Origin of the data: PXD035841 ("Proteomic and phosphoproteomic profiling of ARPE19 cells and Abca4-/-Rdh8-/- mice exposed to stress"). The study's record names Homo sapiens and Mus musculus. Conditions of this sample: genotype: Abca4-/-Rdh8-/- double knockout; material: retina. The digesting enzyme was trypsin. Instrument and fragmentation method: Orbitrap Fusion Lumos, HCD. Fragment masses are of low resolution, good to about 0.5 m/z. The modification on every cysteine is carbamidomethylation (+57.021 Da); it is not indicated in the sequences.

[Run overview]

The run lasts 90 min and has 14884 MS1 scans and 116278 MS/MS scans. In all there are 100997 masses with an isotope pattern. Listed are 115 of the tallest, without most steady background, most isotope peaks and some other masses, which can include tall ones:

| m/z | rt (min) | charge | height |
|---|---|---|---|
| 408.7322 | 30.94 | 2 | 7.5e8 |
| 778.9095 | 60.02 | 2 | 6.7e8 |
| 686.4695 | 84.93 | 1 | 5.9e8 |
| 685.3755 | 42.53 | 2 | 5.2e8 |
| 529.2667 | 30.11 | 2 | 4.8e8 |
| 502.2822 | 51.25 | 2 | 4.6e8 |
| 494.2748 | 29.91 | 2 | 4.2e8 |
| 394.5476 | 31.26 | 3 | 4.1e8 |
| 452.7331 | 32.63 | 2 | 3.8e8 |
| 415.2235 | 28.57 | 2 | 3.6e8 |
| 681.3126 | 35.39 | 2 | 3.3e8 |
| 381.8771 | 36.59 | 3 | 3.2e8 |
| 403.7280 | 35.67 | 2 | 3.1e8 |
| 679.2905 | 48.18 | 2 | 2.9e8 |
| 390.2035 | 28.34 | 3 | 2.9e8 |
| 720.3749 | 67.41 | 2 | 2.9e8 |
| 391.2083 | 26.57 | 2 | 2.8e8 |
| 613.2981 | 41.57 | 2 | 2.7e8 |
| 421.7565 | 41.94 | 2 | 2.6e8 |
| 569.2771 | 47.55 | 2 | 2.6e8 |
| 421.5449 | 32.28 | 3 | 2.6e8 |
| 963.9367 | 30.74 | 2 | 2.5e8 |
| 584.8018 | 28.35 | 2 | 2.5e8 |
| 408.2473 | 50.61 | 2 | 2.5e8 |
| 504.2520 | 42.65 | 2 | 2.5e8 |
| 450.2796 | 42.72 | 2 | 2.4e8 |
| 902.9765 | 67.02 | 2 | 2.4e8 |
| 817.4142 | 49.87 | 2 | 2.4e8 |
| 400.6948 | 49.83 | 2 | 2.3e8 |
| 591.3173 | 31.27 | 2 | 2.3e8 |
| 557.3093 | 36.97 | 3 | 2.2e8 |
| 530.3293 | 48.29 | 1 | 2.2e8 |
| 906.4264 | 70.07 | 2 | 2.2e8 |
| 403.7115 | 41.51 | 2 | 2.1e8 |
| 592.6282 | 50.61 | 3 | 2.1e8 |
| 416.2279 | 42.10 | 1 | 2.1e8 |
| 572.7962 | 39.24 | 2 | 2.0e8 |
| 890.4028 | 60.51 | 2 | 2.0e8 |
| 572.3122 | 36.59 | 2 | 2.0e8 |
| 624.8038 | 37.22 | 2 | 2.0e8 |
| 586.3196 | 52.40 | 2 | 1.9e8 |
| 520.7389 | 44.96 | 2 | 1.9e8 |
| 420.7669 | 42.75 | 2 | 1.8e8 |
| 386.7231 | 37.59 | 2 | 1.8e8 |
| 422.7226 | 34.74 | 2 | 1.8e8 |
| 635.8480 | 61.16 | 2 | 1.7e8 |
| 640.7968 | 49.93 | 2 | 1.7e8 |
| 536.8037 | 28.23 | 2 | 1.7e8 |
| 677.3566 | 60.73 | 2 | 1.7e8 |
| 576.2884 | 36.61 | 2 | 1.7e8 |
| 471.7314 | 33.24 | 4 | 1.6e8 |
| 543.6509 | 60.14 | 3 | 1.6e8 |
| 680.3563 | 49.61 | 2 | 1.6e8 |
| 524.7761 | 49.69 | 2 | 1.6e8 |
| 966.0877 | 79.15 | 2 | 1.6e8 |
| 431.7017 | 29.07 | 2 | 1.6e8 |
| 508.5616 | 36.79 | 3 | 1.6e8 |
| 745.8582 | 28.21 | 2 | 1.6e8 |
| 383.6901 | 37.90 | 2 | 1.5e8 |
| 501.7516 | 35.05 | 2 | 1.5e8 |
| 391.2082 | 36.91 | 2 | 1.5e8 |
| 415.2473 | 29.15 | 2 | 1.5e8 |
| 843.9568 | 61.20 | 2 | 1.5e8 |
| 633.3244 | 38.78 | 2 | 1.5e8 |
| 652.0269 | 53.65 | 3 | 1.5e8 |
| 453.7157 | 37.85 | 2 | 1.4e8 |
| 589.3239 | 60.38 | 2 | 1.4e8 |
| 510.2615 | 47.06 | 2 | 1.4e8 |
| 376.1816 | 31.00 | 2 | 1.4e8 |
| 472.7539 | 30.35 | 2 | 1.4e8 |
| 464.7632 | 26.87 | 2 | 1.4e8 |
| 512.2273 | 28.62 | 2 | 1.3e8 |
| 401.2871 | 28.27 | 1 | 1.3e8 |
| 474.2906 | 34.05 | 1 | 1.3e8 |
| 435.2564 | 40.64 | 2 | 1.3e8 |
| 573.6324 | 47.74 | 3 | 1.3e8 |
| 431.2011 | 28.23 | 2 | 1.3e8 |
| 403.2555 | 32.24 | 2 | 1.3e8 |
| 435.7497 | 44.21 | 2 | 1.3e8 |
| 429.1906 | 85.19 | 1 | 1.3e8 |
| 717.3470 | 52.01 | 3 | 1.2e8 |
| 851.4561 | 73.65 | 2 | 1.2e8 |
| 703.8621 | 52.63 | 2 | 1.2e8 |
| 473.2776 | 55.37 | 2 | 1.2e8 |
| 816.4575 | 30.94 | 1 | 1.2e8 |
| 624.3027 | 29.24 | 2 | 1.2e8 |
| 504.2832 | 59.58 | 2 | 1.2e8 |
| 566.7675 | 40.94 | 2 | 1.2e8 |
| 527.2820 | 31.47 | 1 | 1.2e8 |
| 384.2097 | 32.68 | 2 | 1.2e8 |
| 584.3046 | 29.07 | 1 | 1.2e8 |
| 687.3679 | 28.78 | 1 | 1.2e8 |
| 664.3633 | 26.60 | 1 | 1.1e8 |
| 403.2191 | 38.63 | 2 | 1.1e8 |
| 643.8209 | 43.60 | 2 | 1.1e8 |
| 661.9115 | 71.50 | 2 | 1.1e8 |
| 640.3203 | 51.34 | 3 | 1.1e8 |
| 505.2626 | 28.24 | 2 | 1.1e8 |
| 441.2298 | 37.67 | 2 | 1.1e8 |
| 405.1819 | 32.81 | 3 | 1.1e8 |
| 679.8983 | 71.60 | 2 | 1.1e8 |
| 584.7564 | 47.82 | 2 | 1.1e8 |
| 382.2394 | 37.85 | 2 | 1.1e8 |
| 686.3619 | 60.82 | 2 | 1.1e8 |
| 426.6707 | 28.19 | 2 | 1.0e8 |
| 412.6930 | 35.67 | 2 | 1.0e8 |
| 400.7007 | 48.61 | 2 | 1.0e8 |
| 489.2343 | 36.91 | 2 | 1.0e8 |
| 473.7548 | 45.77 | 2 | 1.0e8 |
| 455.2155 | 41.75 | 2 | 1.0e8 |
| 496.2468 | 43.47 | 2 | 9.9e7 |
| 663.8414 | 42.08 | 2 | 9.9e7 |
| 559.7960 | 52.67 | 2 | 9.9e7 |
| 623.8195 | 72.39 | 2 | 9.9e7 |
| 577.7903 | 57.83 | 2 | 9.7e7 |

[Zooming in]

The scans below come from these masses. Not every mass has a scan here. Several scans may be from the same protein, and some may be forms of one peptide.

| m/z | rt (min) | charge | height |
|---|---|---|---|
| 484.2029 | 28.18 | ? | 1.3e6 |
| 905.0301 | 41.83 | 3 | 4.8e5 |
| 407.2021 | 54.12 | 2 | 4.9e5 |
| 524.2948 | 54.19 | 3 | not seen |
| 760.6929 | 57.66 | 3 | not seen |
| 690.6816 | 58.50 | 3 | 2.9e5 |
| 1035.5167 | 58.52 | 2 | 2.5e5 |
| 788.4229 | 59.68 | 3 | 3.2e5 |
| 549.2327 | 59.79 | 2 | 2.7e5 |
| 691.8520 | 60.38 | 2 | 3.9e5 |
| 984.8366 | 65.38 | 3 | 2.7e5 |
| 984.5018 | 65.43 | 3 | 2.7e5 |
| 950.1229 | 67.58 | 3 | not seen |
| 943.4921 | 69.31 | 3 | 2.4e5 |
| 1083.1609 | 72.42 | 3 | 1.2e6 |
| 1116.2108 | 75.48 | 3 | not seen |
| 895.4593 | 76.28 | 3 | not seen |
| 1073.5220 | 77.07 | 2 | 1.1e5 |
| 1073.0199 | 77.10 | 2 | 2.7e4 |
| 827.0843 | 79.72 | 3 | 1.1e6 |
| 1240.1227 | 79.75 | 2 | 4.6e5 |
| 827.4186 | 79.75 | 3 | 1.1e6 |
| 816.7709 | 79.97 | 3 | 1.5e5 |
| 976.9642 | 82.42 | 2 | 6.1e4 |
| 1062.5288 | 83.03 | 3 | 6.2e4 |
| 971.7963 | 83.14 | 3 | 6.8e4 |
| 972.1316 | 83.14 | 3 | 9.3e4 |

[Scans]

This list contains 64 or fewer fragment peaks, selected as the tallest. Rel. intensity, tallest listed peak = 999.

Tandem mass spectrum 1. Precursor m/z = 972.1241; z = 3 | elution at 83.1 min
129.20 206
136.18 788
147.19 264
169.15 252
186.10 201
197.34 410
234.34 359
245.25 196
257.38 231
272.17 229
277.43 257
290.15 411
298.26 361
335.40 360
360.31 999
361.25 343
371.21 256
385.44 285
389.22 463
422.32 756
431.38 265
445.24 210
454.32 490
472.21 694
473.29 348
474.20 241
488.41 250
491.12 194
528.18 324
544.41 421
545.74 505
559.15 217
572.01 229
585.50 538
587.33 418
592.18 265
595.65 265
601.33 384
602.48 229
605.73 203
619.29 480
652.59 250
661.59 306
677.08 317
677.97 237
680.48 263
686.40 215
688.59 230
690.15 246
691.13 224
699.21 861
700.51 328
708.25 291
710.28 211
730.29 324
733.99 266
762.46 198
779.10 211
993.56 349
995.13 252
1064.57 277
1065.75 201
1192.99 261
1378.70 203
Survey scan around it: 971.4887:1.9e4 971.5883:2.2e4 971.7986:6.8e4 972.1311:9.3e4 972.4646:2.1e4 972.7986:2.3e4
Leading candidate: ECVTFAADVPVYIAGQ(deam)QAFFNYSTSK (tentative); ECVTFAADVPVYIAGQQ(deam)AFFNYSTSK (speculative)
The site of the modification is ambiguous.
Explained peaks for the leading candidate: 129.20 = y1-H2O+, 136.18 = immonium Y, 147.19 = y1+, 234.34 = y2+, 272.17 = b2-H2O+, 290.15 = b2+, 335.40 = y3+, 371.21 = b3-H2O+, 389.22 = b3+, 422.32 = y4+, 585.50 = y5+, 661.59 = y11++, 690.15 = y12++, 708.25 = b6+, 993.56 = y8+ or b9+, 1064.57 = y9+, 1065.75 = y9+ M+1, 1378.70 = y12+

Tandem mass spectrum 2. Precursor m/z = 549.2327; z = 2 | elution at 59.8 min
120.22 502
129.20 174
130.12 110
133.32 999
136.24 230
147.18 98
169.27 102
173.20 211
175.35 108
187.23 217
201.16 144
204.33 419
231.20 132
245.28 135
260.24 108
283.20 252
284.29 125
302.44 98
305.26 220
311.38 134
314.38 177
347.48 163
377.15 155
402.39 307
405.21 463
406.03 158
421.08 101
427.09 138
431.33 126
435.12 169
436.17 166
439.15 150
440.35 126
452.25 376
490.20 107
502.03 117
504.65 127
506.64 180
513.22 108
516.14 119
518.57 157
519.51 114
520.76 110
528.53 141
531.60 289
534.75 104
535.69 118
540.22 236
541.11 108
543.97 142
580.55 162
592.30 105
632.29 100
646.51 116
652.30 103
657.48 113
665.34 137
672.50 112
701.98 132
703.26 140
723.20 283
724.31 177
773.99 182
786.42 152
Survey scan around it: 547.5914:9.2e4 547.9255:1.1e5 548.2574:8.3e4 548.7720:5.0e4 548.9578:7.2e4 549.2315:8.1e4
Leading candidate: DECLQFTAN (firm)
Explained peaks: 120.22 = immonium F, 133.32 = y1+, 204.33 = y2+, 245.28 = b2+, 305.26 = y3+, 405.21 = b3+, 406.03 = b3+ M+1, 452.25 = y4+, 580.55 = y5+, 646.51 = b5+

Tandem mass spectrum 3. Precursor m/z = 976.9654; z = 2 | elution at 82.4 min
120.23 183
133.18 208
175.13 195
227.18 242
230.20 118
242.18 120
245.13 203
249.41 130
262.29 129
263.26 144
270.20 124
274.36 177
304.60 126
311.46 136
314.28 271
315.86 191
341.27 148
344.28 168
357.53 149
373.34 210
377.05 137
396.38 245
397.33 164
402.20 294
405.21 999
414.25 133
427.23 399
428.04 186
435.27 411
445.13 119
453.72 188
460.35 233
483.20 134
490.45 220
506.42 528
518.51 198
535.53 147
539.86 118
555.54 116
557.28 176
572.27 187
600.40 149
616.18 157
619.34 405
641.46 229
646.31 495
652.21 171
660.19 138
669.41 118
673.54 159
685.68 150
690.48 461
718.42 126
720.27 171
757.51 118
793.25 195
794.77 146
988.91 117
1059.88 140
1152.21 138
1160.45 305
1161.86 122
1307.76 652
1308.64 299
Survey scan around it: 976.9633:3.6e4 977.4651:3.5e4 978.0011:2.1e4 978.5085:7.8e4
Relative to scan 2, the neutral mass is about 855.47 Da heavier. Shared peaks include that scan's b2+, b3+ and b5+. Shifted by that mass: scan 2's y3+ to 1160.45 (y11+ here), y4+ to 1307.76 (y12+ here).
Leading candidate: DECLQFTANALALAMER (firm)
Explained peaks: 120.23 = immonium F, 175.13 = y1+, 227.18 = b2-H2O+, 245.13 = b2+, 377.05 = a3+, 405.21 = b3+, 435.27 = y3+, 506.42 = y4+, 619.34 = y5+, 646.31 = b5+, 690.48 = y6+, 718.42 = y13++, 793.25 = b6+, 1160.45 = y11+, 1307.76 = y12+, 1308.64 = y12+ M+1

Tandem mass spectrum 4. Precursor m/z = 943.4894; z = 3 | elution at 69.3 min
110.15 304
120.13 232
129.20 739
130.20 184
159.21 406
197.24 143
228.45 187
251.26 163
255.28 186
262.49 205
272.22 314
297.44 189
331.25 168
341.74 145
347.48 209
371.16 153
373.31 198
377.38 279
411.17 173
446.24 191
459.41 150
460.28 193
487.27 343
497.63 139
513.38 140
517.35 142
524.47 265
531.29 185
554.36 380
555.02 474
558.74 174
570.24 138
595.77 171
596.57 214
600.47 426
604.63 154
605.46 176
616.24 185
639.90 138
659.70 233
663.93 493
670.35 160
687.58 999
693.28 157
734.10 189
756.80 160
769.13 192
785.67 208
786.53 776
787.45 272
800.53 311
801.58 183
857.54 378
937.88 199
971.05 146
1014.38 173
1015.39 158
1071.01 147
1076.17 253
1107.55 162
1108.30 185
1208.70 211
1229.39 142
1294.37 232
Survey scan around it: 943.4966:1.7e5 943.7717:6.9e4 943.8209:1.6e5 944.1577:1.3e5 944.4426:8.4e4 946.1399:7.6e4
Leading candidate: KLGCEVLGVSVDSQFTHLAWINTPR selected as M+1 (good)
Explained peaks: 110.15 = immonium H, 120.13 = immonium F, 159.21 = immonium W, 272.22 = y2+, 373.31 = y3+, 459.41 = b4+, 487.27 = y4+, 524.47 = y13+++, 554.36 = y9++, 570.24 = b5-H2O+, 600.47 = y5+, 663.93 = b13-H2O++, 670.35 = b6-NH3+, 687.58 = b6+, 786.53 = y6+, 787.45 = y6+ M+1, 800.53 = b7+, 801.58 = b7+ M+1, 857.54 = y7+ or b8+, 1071.01 = y19++, 1107.55 = y9+, 1208.70 = y10+

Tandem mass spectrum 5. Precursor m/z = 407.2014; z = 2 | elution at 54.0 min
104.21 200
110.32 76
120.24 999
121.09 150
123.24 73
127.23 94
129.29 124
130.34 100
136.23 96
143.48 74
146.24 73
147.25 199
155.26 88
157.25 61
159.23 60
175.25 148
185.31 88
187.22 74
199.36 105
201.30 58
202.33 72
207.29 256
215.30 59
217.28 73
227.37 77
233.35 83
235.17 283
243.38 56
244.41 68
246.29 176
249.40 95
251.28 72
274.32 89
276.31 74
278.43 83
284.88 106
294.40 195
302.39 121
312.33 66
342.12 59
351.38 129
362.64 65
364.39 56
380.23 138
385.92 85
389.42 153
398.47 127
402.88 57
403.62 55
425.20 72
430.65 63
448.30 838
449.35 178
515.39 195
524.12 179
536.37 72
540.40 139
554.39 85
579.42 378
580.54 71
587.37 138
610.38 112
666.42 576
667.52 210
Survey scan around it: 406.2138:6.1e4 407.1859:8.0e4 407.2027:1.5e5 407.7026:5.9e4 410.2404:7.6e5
Leading candidate: FSMPGFK (firm)
Explained peaks: 104.21 = immonium M, 129.29 = y1-H2O+, 147.25 = y1+, 207.29 = a2+, 217.28 = b2-H2O+, 235.17 = b2+, 276.31 = y2-H2O+, 294.40 = y2+, 351.38 = y3+, 398.47 = prec-H2O++, 448.30 = y4+, 449.35 = y4+ M+1, 579.42 = y5+, 580.54 = y5+ M+1, 666.42 = y6+

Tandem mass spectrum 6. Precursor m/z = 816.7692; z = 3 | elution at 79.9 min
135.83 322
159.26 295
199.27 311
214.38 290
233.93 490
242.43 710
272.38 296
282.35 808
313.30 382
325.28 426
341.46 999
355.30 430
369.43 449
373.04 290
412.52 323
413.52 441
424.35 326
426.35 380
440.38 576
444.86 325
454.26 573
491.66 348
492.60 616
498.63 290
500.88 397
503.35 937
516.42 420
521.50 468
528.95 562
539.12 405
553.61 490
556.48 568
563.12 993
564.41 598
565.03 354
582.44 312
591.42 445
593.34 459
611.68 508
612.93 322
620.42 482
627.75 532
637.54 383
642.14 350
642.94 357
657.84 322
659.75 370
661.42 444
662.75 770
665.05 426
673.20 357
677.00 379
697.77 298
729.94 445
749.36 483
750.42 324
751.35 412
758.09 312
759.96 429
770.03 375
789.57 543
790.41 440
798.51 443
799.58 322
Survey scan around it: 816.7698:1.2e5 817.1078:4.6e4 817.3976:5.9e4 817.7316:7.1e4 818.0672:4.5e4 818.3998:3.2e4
Leading candidate: ILGGVISAISEAAAQYNPEPPPPR selected as M+1 (speculative)
Explained peaks: 199.27 = a2+, 272.38 = y2+, 341.46 = b4+, 369.43 = y3+, 440.38 = b5+, 553.61 = b6+, 556.48 = b12++, 627.75 = b14++, 789.57 = y7+

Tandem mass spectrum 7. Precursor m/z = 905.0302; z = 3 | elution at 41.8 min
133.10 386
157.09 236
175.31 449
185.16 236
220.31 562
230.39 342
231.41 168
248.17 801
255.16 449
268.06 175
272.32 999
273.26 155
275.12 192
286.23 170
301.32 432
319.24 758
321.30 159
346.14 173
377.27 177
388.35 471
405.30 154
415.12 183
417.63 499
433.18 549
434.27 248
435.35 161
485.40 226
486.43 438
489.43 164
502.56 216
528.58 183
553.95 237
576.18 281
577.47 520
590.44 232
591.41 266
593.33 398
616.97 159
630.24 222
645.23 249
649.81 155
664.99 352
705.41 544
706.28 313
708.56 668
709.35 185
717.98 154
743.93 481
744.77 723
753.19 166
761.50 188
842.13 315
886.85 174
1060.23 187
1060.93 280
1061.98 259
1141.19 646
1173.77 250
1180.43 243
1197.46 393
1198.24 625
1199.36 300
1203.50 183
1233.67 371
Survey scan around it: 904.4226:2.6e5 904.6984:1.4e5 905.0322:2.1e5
Leading candidate: CSANCCEDTQASMQQVHQCIER selected as M+1 (fair); CSANCCEDTQ(deam)ASMQQVHQCIER (speculative)
Deamidation and a 13C precursor both add about 1 Da.
Explained peaks for the leading candidate: 133.10 = a1+, 175.31 = y1+, 220.31 = a2+, 248.17 = b2+, 286.23 = y2-H2O+, 319.24 = b3+, 405.30 = a4+, 415.12 = b4-H2O+, 417.63 = y3+, 433.18 = b4+, 576.18 = b5-NH3+, 577.47 = y4+, 593.33 = b5+, 664.99 = y10++, 705.41 = y5+, 706.28 = y5+ M+1, 708.56 = y11++, 743.93 = y12++, 753.19 = b6+, 1060.93 = y17++, 1197.46 = y19++ or y9+

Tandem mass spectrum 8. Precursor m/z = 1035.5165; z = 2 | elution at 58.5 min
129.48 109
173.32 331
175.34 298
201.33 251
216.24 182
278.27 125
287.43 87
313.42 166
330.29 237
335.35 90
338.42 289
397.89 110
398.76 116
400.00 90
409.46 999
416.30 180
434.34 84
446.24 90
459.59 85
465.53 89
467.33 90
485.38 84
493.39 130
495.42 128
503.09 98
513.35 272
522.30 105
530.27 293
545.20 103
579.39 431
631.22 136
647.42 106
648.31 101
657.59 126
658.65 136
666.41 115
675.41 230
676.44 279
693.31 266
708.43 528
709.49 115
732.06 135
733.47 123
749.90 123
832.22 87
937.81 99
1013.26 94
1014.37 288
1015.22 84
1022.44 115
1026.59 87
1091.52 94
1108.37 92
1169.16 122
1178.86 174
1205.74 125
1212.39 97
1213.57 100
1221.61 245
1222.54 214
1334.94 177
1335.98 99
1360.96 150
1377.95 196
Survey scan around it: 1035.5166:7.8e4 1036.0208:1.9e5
Leading candidate: SLSQNYGVLK(carb)NDEGIAYR (good)
Explained peaks: 173.32 = a2+, 175.34 = y1+, 201.33 = b2+, 338.42 = y2+, 409.46 = y3+, 416.30 = b4+, 513.35 = b5-NH3+, 522.30 = y4+, 530.27 = b5+, 579.39 = y5+, 675.41 = b6-H2O+, 676.44 = b6-NH3+, 693.31 = b6+, 708.43 = y6+, 709.49 = y6+ M+1, 733.47 = b7-NH3+, 1026.59 = prec-H2O++, 1091.52 = y9-NH3+, 1221.61 = y10+, 1222.54 = y10+ M+1, 1377.95 = y12+

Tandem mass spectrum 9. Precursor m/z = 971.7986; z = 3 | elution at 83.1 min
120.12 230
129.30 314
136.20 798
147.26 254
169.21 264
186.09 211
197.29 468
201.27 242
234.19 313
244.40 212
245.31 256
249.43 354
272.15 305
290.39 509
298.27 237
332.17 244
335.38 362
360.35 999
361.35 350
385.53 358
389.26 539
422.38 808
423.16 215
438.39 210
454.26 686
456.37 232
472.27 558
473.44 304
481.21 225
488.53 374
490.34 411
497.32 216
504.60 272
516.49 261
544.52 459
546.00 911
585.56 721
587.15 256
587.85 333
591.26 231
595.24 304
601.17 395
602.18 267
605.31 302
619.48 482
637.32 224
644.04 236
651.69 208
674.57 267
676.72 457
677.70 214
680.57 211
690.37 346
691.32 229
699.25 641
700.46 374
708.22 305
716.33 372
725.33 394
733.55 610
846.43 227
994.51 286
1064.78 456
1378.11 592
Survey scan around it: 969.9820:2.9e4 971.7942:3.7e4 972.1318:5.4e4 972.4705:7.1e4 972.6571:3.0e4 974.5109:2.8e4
Leading candidate: ECVTFAADVPVYIAGQQAFFNYSTSK (firm)
Explained peaks: 120.12 = immonium F, 129.30 = y1-H2O+, 136.20 = immonium Y, 147.26 = y1+, 234.19 = y2+, 290.39 = b2+, 335.38 = y3+, 389.26 = b3+, 422.38 = y4+, 490.34 = b4+, 497.32 = y8++ or b9++, 585.56 = y5+, 637.32 = b5+, 680.57 = a6+ or y12-H2O++, 699.25 = y6+, 725.33 = y13++, 733.55 = b13++, 846.43 = y7+, 1064.78 = y9+, 1378.11 = y12+

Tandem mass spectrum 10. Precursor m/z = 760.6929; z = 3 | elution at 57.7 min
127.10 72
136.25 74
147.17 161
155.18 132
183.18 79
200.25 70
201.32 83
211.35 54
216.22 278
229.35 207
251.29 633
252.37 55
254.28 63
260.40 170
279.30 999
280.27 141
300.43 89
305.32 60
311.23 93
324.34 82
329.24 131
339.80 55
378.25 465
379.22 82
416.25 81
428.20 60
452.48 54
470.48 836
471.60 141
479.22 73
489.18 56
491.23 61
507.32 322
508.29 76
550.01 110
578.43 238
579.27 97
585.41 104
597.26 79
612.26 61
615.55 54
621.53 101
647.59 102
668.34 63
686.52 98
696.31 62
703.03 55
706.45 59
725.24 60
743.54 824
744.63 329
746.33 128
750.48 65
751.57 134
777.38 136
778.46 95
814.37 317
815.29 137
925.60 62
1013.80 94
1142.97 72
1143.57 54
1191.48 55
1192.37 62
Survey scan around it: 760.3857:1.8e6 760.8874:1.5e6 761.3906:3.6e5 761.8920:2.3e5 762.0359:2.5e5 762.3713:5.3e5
Leading candidate: no peptide assigned

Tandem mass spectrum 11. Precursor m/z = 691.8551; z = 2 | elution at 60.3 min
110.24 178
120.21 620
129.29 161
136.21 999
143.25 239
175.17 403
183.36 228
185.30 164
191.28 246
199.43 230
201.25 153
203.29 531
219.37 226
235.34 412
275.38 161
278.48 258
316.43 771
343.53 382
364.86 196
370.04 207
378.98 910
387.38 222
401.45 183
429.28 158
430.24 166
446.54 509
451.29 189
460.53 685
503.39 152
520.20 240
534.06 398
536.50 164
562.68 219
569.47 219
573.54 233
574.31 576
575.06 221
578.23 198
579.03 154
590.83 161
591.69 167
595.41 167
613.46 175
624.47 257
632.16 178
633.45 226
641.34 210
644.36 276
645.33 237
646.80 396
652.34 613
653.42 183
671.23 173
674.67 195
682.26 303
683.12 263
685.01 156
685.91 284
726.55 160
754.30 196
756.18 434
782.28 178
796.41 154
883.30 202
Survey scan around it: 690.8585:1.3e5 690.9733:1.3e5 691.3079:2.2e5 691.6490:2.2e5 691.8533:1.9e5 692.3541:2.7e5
Leading candidate: MALLASNSCFIR (good)
Explained peaks: 120.21 = immonium F, 175.17 = y1+ or a2+, 185.30 = b2-H2O+, 203.29 = b2+, 316.43 = b3+, 401.45 = a4+, 429.28 = b4+, 569.47 = b6-H2O+, 595.41 = y4+, 682.26 = y5+, 796.41 = y6+

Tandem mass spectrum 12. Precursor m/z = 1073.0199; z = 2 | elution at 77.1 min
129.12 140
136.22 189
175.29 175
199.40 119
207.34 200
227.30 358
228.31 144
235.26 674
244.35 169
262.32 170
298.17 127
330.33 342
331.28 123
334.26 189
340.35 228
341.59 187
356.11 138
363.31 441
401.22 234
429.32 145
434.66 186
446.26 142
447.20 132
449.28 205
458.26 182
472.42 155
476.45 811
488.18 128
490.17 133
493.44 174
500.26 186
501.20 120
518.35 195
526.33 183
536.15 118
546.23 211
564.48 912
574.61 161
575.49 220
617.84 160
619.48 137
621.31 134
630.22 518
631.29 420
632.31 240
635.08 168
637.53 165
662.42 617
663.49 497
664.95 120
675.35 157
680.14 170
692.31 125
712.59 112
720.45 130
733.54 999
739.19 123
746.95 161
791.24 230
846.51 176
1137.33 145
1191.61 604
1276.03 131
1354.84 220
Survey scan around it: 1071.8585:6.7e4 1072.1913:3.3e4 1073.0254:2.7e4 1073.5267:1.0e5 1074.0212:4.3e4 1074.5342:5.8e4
Leading candidate: YAVDDVQYTDEIASVLTSR (firm)
Explained peaks: 175.29 = y1+, 207.34 = a2+, 235.26 = b2+, 244.35 = y2-H2O+, 262.32 = y2+, 334.26 = b3+, 363.31 = y3+, 449.28 = b4+, 476.45 = y4+, 546.23 = b5-H2O+ or y10++, 564.48 = b5+, 575.49 = y5+, 662.42 = y6+, 733.54 = y7+, 846.51 = y8+, 1191.61 = y11+, 1354.84 = y12+

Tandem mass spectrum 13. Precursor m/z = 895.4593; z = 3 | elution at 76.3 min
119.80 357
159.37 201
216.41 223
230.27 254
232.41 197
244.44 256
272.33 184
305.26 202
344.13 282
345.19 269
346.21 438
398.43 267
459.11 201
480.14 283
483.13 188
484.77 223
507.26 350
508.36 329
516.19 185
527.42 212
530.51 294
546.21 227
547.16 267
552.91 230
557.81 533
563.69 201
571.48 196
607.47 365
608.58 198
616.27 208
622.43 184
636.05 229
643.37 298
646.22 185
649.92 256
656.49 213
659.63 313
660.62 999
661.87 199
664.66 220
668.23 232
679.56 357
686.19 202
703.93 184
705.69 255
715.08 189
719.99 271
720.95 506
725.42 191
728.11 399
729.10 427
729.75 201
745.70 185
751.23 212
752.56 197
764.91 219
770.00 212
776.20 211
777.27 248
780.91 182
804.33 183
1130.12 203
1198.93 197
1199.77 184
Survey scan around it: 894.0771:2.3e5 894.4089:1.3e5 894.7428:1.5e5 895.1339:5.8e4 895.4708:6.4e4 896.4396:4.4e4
Leading candidate: SHIGLVYSQQ(deam)VNEVLDQLNSLNGR (speculative); SHIGLVYSQ(deam)QVNEVLDQLNSLNGR (speculative); SHIGLVYSQQVNEVLDQ(deam)LNSLNGR (speculative); SHIGLVYSQQVN(deam)EVLDQLNSLNGR (speculative)
The site of the modification is ambiguous.
Explained peaks for the leading candidate: 230.27 = y4++, 232.41 = y2+, 346.21 = y3+, 546.21 = y5+, 557.81 = b10++, 607.47 = b6+, 643.37 = y6-NH3+, 660.62 = y6+, 664.66 = b12++, 679.56 = y12++, 719.99 = b13-H2O++, 729.10 = b13++, 752.56 = b7-H2O+

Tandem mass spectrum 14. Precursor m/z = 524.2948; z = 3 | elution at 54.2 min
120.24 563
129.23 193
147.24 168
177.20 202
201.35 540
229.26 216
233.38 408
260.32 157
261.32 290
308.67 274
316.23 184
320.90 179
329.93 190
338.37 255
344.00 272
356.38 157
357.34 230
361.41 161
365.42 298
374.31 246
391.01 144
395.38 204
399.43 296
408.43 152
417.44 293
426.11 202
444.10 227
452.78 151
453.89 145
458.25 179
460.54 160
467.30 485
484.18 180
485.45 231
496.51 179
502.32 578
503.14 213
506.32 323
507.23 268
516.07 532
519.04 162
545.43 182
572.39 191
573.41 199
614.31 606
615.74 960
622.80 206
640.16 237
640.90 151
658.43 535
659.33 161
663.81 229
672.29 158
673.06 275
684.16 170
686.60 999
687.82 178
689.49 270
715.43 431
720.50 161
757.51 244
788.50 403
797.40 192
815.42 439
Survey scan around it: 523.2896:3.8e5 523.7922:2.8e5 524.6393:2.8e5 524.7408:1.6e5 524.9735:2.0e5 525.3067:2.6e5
Leading candidate: TPKISMPDVNLNLK selected as M+1 (firm)
Explained peaks: 147.24 = y1+, 260.32 = y2+, 329.93 = b6++, 374.31 = y3+, 408.43 = y7++, 485.45 = b9++, 658.43 = b6+, 659.33 = b6+ M+1, 686.60 = y12++, 815.42 = y7+

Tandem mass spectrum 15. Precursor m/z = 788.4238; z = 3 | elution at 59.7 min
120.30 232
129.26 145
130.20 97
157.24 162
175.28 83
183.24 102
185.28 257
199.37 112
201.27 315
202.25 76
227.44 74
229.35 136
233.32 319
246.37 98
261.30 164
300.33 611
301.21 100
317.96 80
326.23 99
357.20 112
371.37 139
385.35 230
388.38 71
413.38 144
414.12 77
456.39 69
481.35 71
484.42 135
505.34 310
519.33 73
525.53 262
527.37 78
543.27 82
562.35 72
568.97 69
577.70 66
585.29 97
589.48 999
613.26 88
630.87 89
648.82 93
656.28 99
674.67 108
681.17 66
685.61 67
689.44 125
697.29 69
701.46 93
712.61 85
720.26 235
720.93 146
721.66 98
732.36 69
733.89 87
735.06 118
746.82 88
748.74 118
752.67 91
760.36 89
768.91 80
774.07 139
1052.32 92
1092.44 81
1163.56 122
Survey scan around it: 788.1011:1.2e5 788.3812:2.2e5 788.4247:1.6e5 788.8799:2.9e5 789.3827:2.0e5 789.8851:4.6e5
Leading candidate: no reliable match

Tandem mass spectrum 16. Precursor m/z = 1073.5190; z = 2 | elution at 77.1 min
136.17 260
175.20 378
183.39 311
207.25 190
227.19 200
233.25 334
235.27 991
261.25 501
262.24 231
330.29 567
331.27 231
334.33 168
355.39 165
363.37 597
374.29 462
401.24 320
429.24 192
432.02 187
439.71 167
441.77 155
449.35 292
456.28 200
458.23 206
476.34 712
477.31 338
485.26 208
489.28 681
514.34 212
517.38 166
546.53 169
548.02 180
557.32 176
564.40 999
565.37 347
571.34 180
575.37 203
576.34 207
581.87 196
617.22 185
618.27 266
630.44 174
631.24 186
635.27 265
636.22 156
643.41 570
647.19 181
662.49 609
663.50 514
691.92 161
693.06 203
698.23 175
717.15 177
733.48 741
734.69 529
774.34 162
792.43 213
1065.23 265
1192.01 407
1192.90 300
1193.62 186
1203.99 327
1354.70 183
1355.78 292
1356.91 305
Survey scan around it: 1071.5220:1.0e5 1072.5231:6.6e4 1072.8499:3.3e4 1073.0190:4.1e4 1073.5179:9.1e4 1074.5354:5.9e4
Leading candidate: YAVDDVQYTDEIASVLTSR selected as M+1 (tentative); YAVDDVQ(deam)YTDEIASVLTSR (speculative)
Deamidation and a 13C precursor both add about 1 Da.
Explained peaks for the leading candidate: 175.20 = y1+, 207.25 = a2+, 235.27 = b2+, 334.33 = b3+, 363.37 = y3+, 449.35 = b4+, 476.34 = y4+, 564.40 = b5+, 565.37 = b5+ M+1, 575.37 = y5+, 662.49 = y6+, 733.48 = y7+, 774.34 = b7-NH3+, 1192.01 = y11+, 1192.90 = y11+ M+1, 1354.70 = y12+

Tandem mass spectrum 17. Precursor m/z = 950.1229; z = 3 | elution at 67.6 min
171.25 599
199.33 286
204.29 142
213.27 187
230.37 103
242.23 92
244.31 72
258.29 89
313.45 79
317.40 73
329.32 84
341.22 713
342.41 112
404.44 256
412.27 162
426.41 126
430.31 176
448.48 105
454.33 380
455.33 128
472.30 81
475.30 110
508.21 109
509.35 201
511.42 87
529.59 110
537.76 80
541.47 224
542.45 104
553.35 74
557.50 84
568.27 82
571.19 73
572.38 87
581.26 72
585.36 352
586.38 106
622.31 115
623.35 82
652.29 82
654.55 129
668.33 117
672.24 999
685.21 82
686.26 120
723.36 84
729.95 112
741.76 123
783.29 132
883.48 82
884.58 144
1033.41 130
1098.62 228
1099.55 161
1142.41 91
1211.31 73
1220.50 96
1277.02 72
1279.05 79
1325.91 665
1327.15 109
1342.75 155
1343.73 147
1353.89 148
Leading candidate: unidentified

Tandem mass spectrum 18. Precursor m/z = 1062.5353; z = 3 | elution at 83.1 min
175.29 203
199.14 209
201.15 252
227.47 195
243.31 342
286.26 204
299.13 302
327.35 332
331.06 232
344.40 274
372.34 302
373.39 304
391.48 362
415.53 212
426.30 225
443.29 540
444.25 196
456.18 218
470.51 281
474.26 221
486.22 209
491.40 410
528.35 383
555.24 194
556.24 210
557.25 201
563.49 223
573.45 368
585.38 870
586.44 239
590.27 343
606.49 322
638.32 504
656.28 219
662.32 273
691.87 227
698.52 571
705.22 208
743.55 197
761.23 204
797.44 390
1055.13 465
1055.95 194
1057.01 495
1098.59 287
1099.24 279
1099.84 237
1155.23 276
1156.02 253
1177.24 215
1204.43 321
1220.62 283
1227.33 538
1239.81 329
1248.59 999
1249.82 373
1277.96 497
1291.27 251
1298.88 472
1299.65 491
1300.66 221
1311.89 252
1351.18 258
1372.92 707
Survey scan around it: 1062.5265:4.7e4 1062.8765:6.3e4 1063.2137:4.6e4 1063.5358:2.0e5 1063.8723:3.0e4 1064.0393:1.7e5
Leading candidate: VTNGAFTGEISPGMIK(carb)DLGATWVVLGHSER (tentative)
Explained peaks: 175.29 = y1+, 201.15 = b2+, 286.26 = y2-H2O+, 372.34 = b4+, 391.48 = y3+, 426.30 = b5-NH3+, 443.29 = b5+, 444.25 = b5+ M+1, 528.35 = y4+, 585.38 = y5+, 586.44 = y5+ M+1, 590.27 = b6+, 698.52 = y6+, 797.44 = y7+, 1055.13 = y19++, 1057.01 = prec-H2O+++, 1098.59 = y20++, 1155.23 = y21++, 1248.59 = y23++, 1298.88 = y24++, 1311.89 = y12+

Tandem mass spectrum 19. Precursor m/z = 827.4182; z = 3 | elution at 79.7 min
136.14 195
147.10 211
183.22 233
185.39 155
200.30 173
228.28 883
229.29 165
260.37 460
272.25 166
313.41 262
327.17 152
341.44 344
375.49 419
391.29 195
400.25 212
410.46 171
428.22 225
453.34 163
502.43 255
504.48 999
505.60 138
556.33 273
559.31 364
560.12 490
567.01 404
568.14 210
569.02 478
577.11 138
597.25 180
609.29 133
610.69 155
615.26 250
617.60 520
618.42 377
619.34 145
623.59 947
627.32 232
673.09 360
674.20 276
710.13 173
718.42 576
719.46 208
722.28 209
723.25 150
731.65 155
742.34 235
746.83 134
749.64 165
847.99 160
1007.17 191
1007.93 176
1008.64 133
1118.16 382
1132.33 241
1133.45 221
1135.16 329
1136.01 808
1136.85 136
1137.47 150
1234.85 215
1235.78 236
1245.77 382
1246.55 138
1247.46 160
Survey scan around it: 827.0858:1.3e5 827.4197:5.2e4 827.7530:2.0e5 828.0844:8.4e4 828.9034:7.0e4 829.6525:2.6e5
Leading candidate: AGVLSQADYLNLVQCETLEDLK selected as M+1 (fair); AGVLSQADYLN(deam)LVQCETLEDLK (speculative)
Deamidation and a 13C precursor both add about 1 Da.
Explained peaks for the leading candidate: 136.14 = immonium Y, 147.10 = y1+, 200.30 = a3+, 228.28 = b3+, 260.37 = y2+, 313.41 = a4+, 341.44 = b4+, 375.49 = y3+, 410.46 = b5-H2O+, 428.22 = b5+, 504.48 = y4+, 505.60 = y4+ M+1, 556.33 = b6+, 567.01 = b11++, 617.60 = y5+, 623.59 = b12++, 627.32 = b7+, 673.09 = b13++, 718.42 = y6+, 719.46 = y6+ M+1, 731.65 = y12++, 742.34 = b8+, 1234.85 = y10+, 1245.77 = b12+

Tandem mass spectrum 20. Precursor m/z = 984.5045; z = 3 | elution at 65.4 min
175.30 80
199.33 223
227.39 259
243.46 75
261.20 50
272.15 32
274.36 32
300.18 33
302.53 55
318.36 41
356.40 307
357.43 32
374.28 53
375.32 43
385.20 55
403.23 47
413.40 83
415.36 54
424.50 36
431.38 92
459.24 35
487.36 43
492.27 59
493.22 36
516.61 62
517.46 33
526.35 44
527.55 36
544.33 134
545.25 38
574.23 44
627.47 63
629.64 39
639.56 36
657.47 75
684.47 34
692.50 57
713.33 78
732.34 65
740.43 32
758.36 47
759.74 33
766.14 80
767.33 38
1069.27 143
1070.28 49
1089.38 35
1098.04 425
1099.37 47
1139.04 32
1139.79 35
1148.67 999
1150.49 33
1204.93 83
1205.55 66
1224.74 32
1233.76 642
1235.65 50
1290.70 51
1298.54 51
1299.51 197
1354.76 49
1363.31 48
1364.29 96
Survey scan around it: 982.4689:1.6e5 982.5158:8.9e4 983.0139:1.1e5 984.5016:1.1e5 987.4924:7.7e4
Leading candidate: ILEMGITGPEGHALSRPEELEAEAVFR (good)
Explained peaks: 175.30 = y1+, 199.33 = a2+, 227.39 = b2+, 356.40 = b3+, 357.43 = b3+ M+1, 487.36 = b4+, 492.27 = y4+, 526.35 = b5-H2O+, 544.33 = b5+, 545.25 = b5+ M+1, 639.56 = b6-H2O+, 657.47 = b6+, 692.50 = y6+, 740.43 = b7-H2O+, 1069.27 = y19++, 1098.04 = y20++, 1204.93 = y22++, 1235.65 = b12+, 1363.31 = y25++

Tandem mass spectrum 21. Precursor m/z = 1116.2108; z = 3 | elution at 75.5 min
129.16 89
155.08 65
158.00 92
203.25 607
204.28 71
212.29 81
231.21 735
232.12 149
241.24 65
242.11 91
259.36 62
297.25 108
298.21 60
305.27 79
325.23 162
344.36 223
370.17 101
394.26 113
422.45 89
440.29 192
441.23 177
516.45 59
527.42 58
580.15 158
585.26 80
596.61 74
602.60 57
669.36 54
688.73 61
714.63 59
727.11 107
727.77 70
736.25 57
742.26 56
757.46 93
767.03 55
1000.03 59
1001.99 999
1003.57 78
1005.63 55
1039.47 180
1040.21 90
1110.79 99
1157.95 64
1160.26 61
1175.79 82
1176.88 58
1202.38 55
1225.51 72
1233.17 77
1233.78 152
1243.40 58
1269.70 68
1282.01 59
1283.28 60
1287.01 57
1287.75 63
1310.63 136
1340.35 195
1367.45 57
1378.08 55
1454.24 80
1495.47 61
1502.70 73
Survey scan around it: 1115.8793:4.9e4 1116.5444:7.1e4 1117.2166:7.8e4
Leading candidate: MVIPGGIDVN(deam)TYLQKPSQGMTSADDFFQGTK (speculative); MVIPGGIDVNTYLQKPSQGMTSADDFFQGTK selected as M+1 (speculative); MVIPGGIDVNTYLQ(deam)KPSQGMTSADDFFQGTK (speculative); MVIPGGIDVNTYLQKPSQ(deam)GMTSADDFFQGTK (speculative)
Explained peaks for the leading candidate: 129.16 = y1-H2O+, 203.25 = a2+, 231.21 = b2+, 305.27 = y3+, 344.36 = b3+, 580.15 = y5+, 727.11 = y6+, 767.03 = y14++, 1001.99 = y28+++, 1039.47 = y29+++, 1160.26 = b22++, 1175.79 = y21++, 1233.17 = y22++, 1310.63 = b25++, 1340.35 = y24++, 1502.70 = b14+

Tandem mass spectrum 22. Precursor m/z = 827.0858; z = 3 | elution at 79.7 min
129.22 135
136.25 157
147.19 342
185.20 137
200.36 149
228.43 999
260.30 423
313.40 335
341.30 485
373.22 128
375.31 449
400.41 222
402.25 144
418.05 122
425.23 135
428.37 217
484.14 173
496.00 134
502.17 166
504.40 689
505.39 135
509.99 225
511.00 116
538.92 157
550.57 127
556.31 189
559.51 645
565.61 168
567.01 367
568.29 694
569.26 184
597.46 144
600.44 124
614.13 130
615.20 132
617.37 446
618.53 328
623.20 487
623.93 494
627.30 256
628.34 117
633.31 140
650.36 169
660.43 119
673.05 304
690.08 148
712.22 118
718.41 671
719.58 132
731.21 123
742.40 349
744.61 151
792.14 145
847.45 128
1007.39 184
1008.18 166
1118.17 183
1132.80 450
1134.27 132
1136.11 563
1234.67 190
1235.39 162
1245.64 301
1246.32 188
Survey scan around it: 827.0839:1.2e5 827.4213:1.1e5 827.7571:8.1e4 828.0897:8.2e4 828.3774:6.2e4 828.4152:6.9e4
Leading candidate: AGVLSQADYLNLVQCETLEDLK (firm)
Explained peaks: 129.22 = b2+ or y1-H2O+, 136.25 = immonium Y, 147.19 = y1+, 260.30 = y2+, 341.30 = b4+, 375.31 = y3+, 428.37 = b5+, 504.40 = y4+, 505.39 = y4+ M+1, 509.99 = b10++, 556.31 = b6+, 567.01 = b11++, 568.29 = y9++, 600.44 = y5-NH3+, 617.37 = y5+, 623.20 = b12++, 627.30 = b7+, 628.34 = b7+ M+1, 673.05 = b13++, 718.41 = y6+, 719.58 = y6+ M+1, 742.40 = b8+, 847.45 = y7+, 1234.67 = y10+, 1245.64 = b12+

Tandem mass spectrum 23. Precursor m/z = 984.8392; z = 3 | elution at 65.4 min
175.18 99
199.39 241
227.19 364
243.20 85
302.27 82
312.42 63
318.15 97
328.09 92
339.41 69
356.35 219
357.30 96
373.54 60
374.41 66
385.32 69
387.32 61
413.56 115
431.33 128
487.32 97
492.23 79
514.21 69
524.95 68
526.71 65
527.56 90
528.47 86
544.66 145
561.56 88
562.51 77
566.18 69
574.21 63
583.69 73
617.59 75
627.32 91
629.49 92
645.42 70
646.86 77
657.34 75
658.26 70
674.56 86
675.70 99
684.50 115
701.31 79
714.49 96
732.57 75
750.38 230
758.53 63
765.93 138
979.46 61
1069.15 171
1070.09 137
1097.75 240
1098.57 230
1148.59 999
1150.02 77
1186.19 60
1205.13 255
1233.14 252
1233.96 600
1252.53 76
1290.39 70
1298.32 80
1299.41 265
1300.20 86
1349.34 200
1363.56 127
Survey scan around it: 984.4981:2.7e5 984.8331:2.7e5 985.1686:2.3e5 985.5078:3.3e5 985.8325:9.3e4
Leading candidate: ILEMGITGPEGHALSRPEELEAEAVFR selected as M+1 (speculative); ILEMGITGPEGHALSR(cit)PEELEAEAVFR (speculative)
Explained peaks for the leading candidate: 175.18 = y1+, 227.19 = b2+, 356.35 = b3+, 487.32 = b4+, 492.23 = y4+, 657.34 = b6+, 758.53 = b7+, 765.93 = y21+++, 1069.15 = y19++, 1097.75 = y20++, 1233.14 = y23++, 1363.56 = y25++

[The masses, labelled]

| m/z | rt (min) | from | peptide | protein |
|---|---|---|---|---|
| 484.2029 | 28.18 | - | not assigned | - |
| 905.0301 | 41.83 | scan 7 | CSANCCEDTQASMQQVHQCIER selected as M+1 (uncertain) | Fam136a |
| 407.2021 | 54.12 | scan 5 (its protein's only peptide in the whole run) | FSMPGFK | AHNAK (rests on one peptide) |
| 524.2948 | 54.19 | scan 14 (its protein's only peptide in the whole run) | TPKISMPDVNLNLK selected as M+1 | AHNAK (rests on one peptide) |
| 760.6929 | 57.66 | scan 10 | not assigned | - |
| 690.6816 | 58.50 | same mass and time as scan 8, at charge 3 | SLSQNYGVLK(carb)NDEGIAYR | Prdx2 |
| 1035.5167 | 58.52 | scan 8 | SLSQNYGVLK(carb)NDEGIAYR | Prdx2 |
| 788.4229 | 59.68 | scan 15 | not assigned | - |
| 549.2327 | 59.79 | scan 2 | DECLQFTAN | Psmb6 |
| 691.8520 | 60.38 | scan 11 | MALLASNSCFIR | Frg1 |
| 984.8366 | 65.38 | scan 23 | ILEMGITGPEGHALSRPEELEAEAVFR selected as M+1 (only a guess) | Crmp1, if the peptide is right |
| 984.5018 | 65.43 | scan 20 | ILEMGITGPEGHALSRPEELEAEAVFR | Crmp1 |
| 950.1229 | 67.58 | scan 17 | not assigned | - |
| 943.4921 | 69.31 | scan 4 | KLGCEVLGVSVDSQFTHLAWINTPR selected as M+1 | Prdx2 |
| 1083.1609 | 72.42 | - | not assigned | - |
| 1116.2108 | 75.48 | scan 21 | MVIPGGIDVN(deam)TYLQKPSQGMTSADDFFQGTK (only a guess) | Crmp1, if the peptide is right |
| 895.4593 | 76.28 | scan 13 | SHIGLVYSQQ(deam)VNEVLDQLNSLNGR (site uncertain) | Madd |
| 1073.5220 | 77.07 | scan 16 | YAVDDVQYTDEIASVLTSR selected as M+1 (uncertain) | Pepd |
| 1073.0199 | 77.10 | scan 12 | YAVDDVQYTDEIASVLTSR | Pepd |
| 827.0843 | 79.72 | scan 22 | AGVLSQADYLNLVQCETLEDLK | Atp6v0d1 |
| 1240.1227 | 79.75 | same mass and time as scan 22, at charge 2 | AGVLSQADYLNLVQCETLEDLK | Atp6v0d1 |
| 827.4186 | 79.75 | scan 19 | AGVLSQADYLNLVQCETLEDLK selected as M+1 (uncertain) | Atp6v0d1 |
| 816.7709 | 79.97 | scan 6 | ILGGVISAISEAAAQYNPEPPPPR selected as M+1 (only a guess) | Capns1, if the peptide is right |
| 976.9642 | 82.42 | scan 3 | DECLQFTANALALAMER | Psmb6 |
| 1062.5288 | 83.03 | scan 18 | VTNGAFTGEISPGMIK(carb)DLGATWVVLGHSER (only a guess) | Tpi1, if the peptide is right |
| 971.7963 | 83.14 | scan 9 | ECVTFAADVPVYIAGQQAFFNYSTSK | Hnrnpll |
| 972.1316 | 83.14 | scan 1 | ECVTFAADVPVYIAGQ(deam)QAFFNYSTSK (site uncertain) | Hnrnpll |

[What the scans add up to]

- Scans 2 and 3: 2 peptides of Proteasome subunit beta type-6 (Psmb6, Q60692). These scans cover residues 183-199 of its 238 residues.
- Scans 4 and 8: 2 peptides of Peroxiredoxin-2 (Prdx2, Q61171). These scans cover residues 67-91 and 110-127 of its 198 residues.
- Scans 5 and 14: 2 peptides of Neuroblast differentiation-associated protein AHNAK (AHNAK, Q09666, Homo sapiens). These scans cover residues 885-891 and 2181-2194 of its 5890 residues.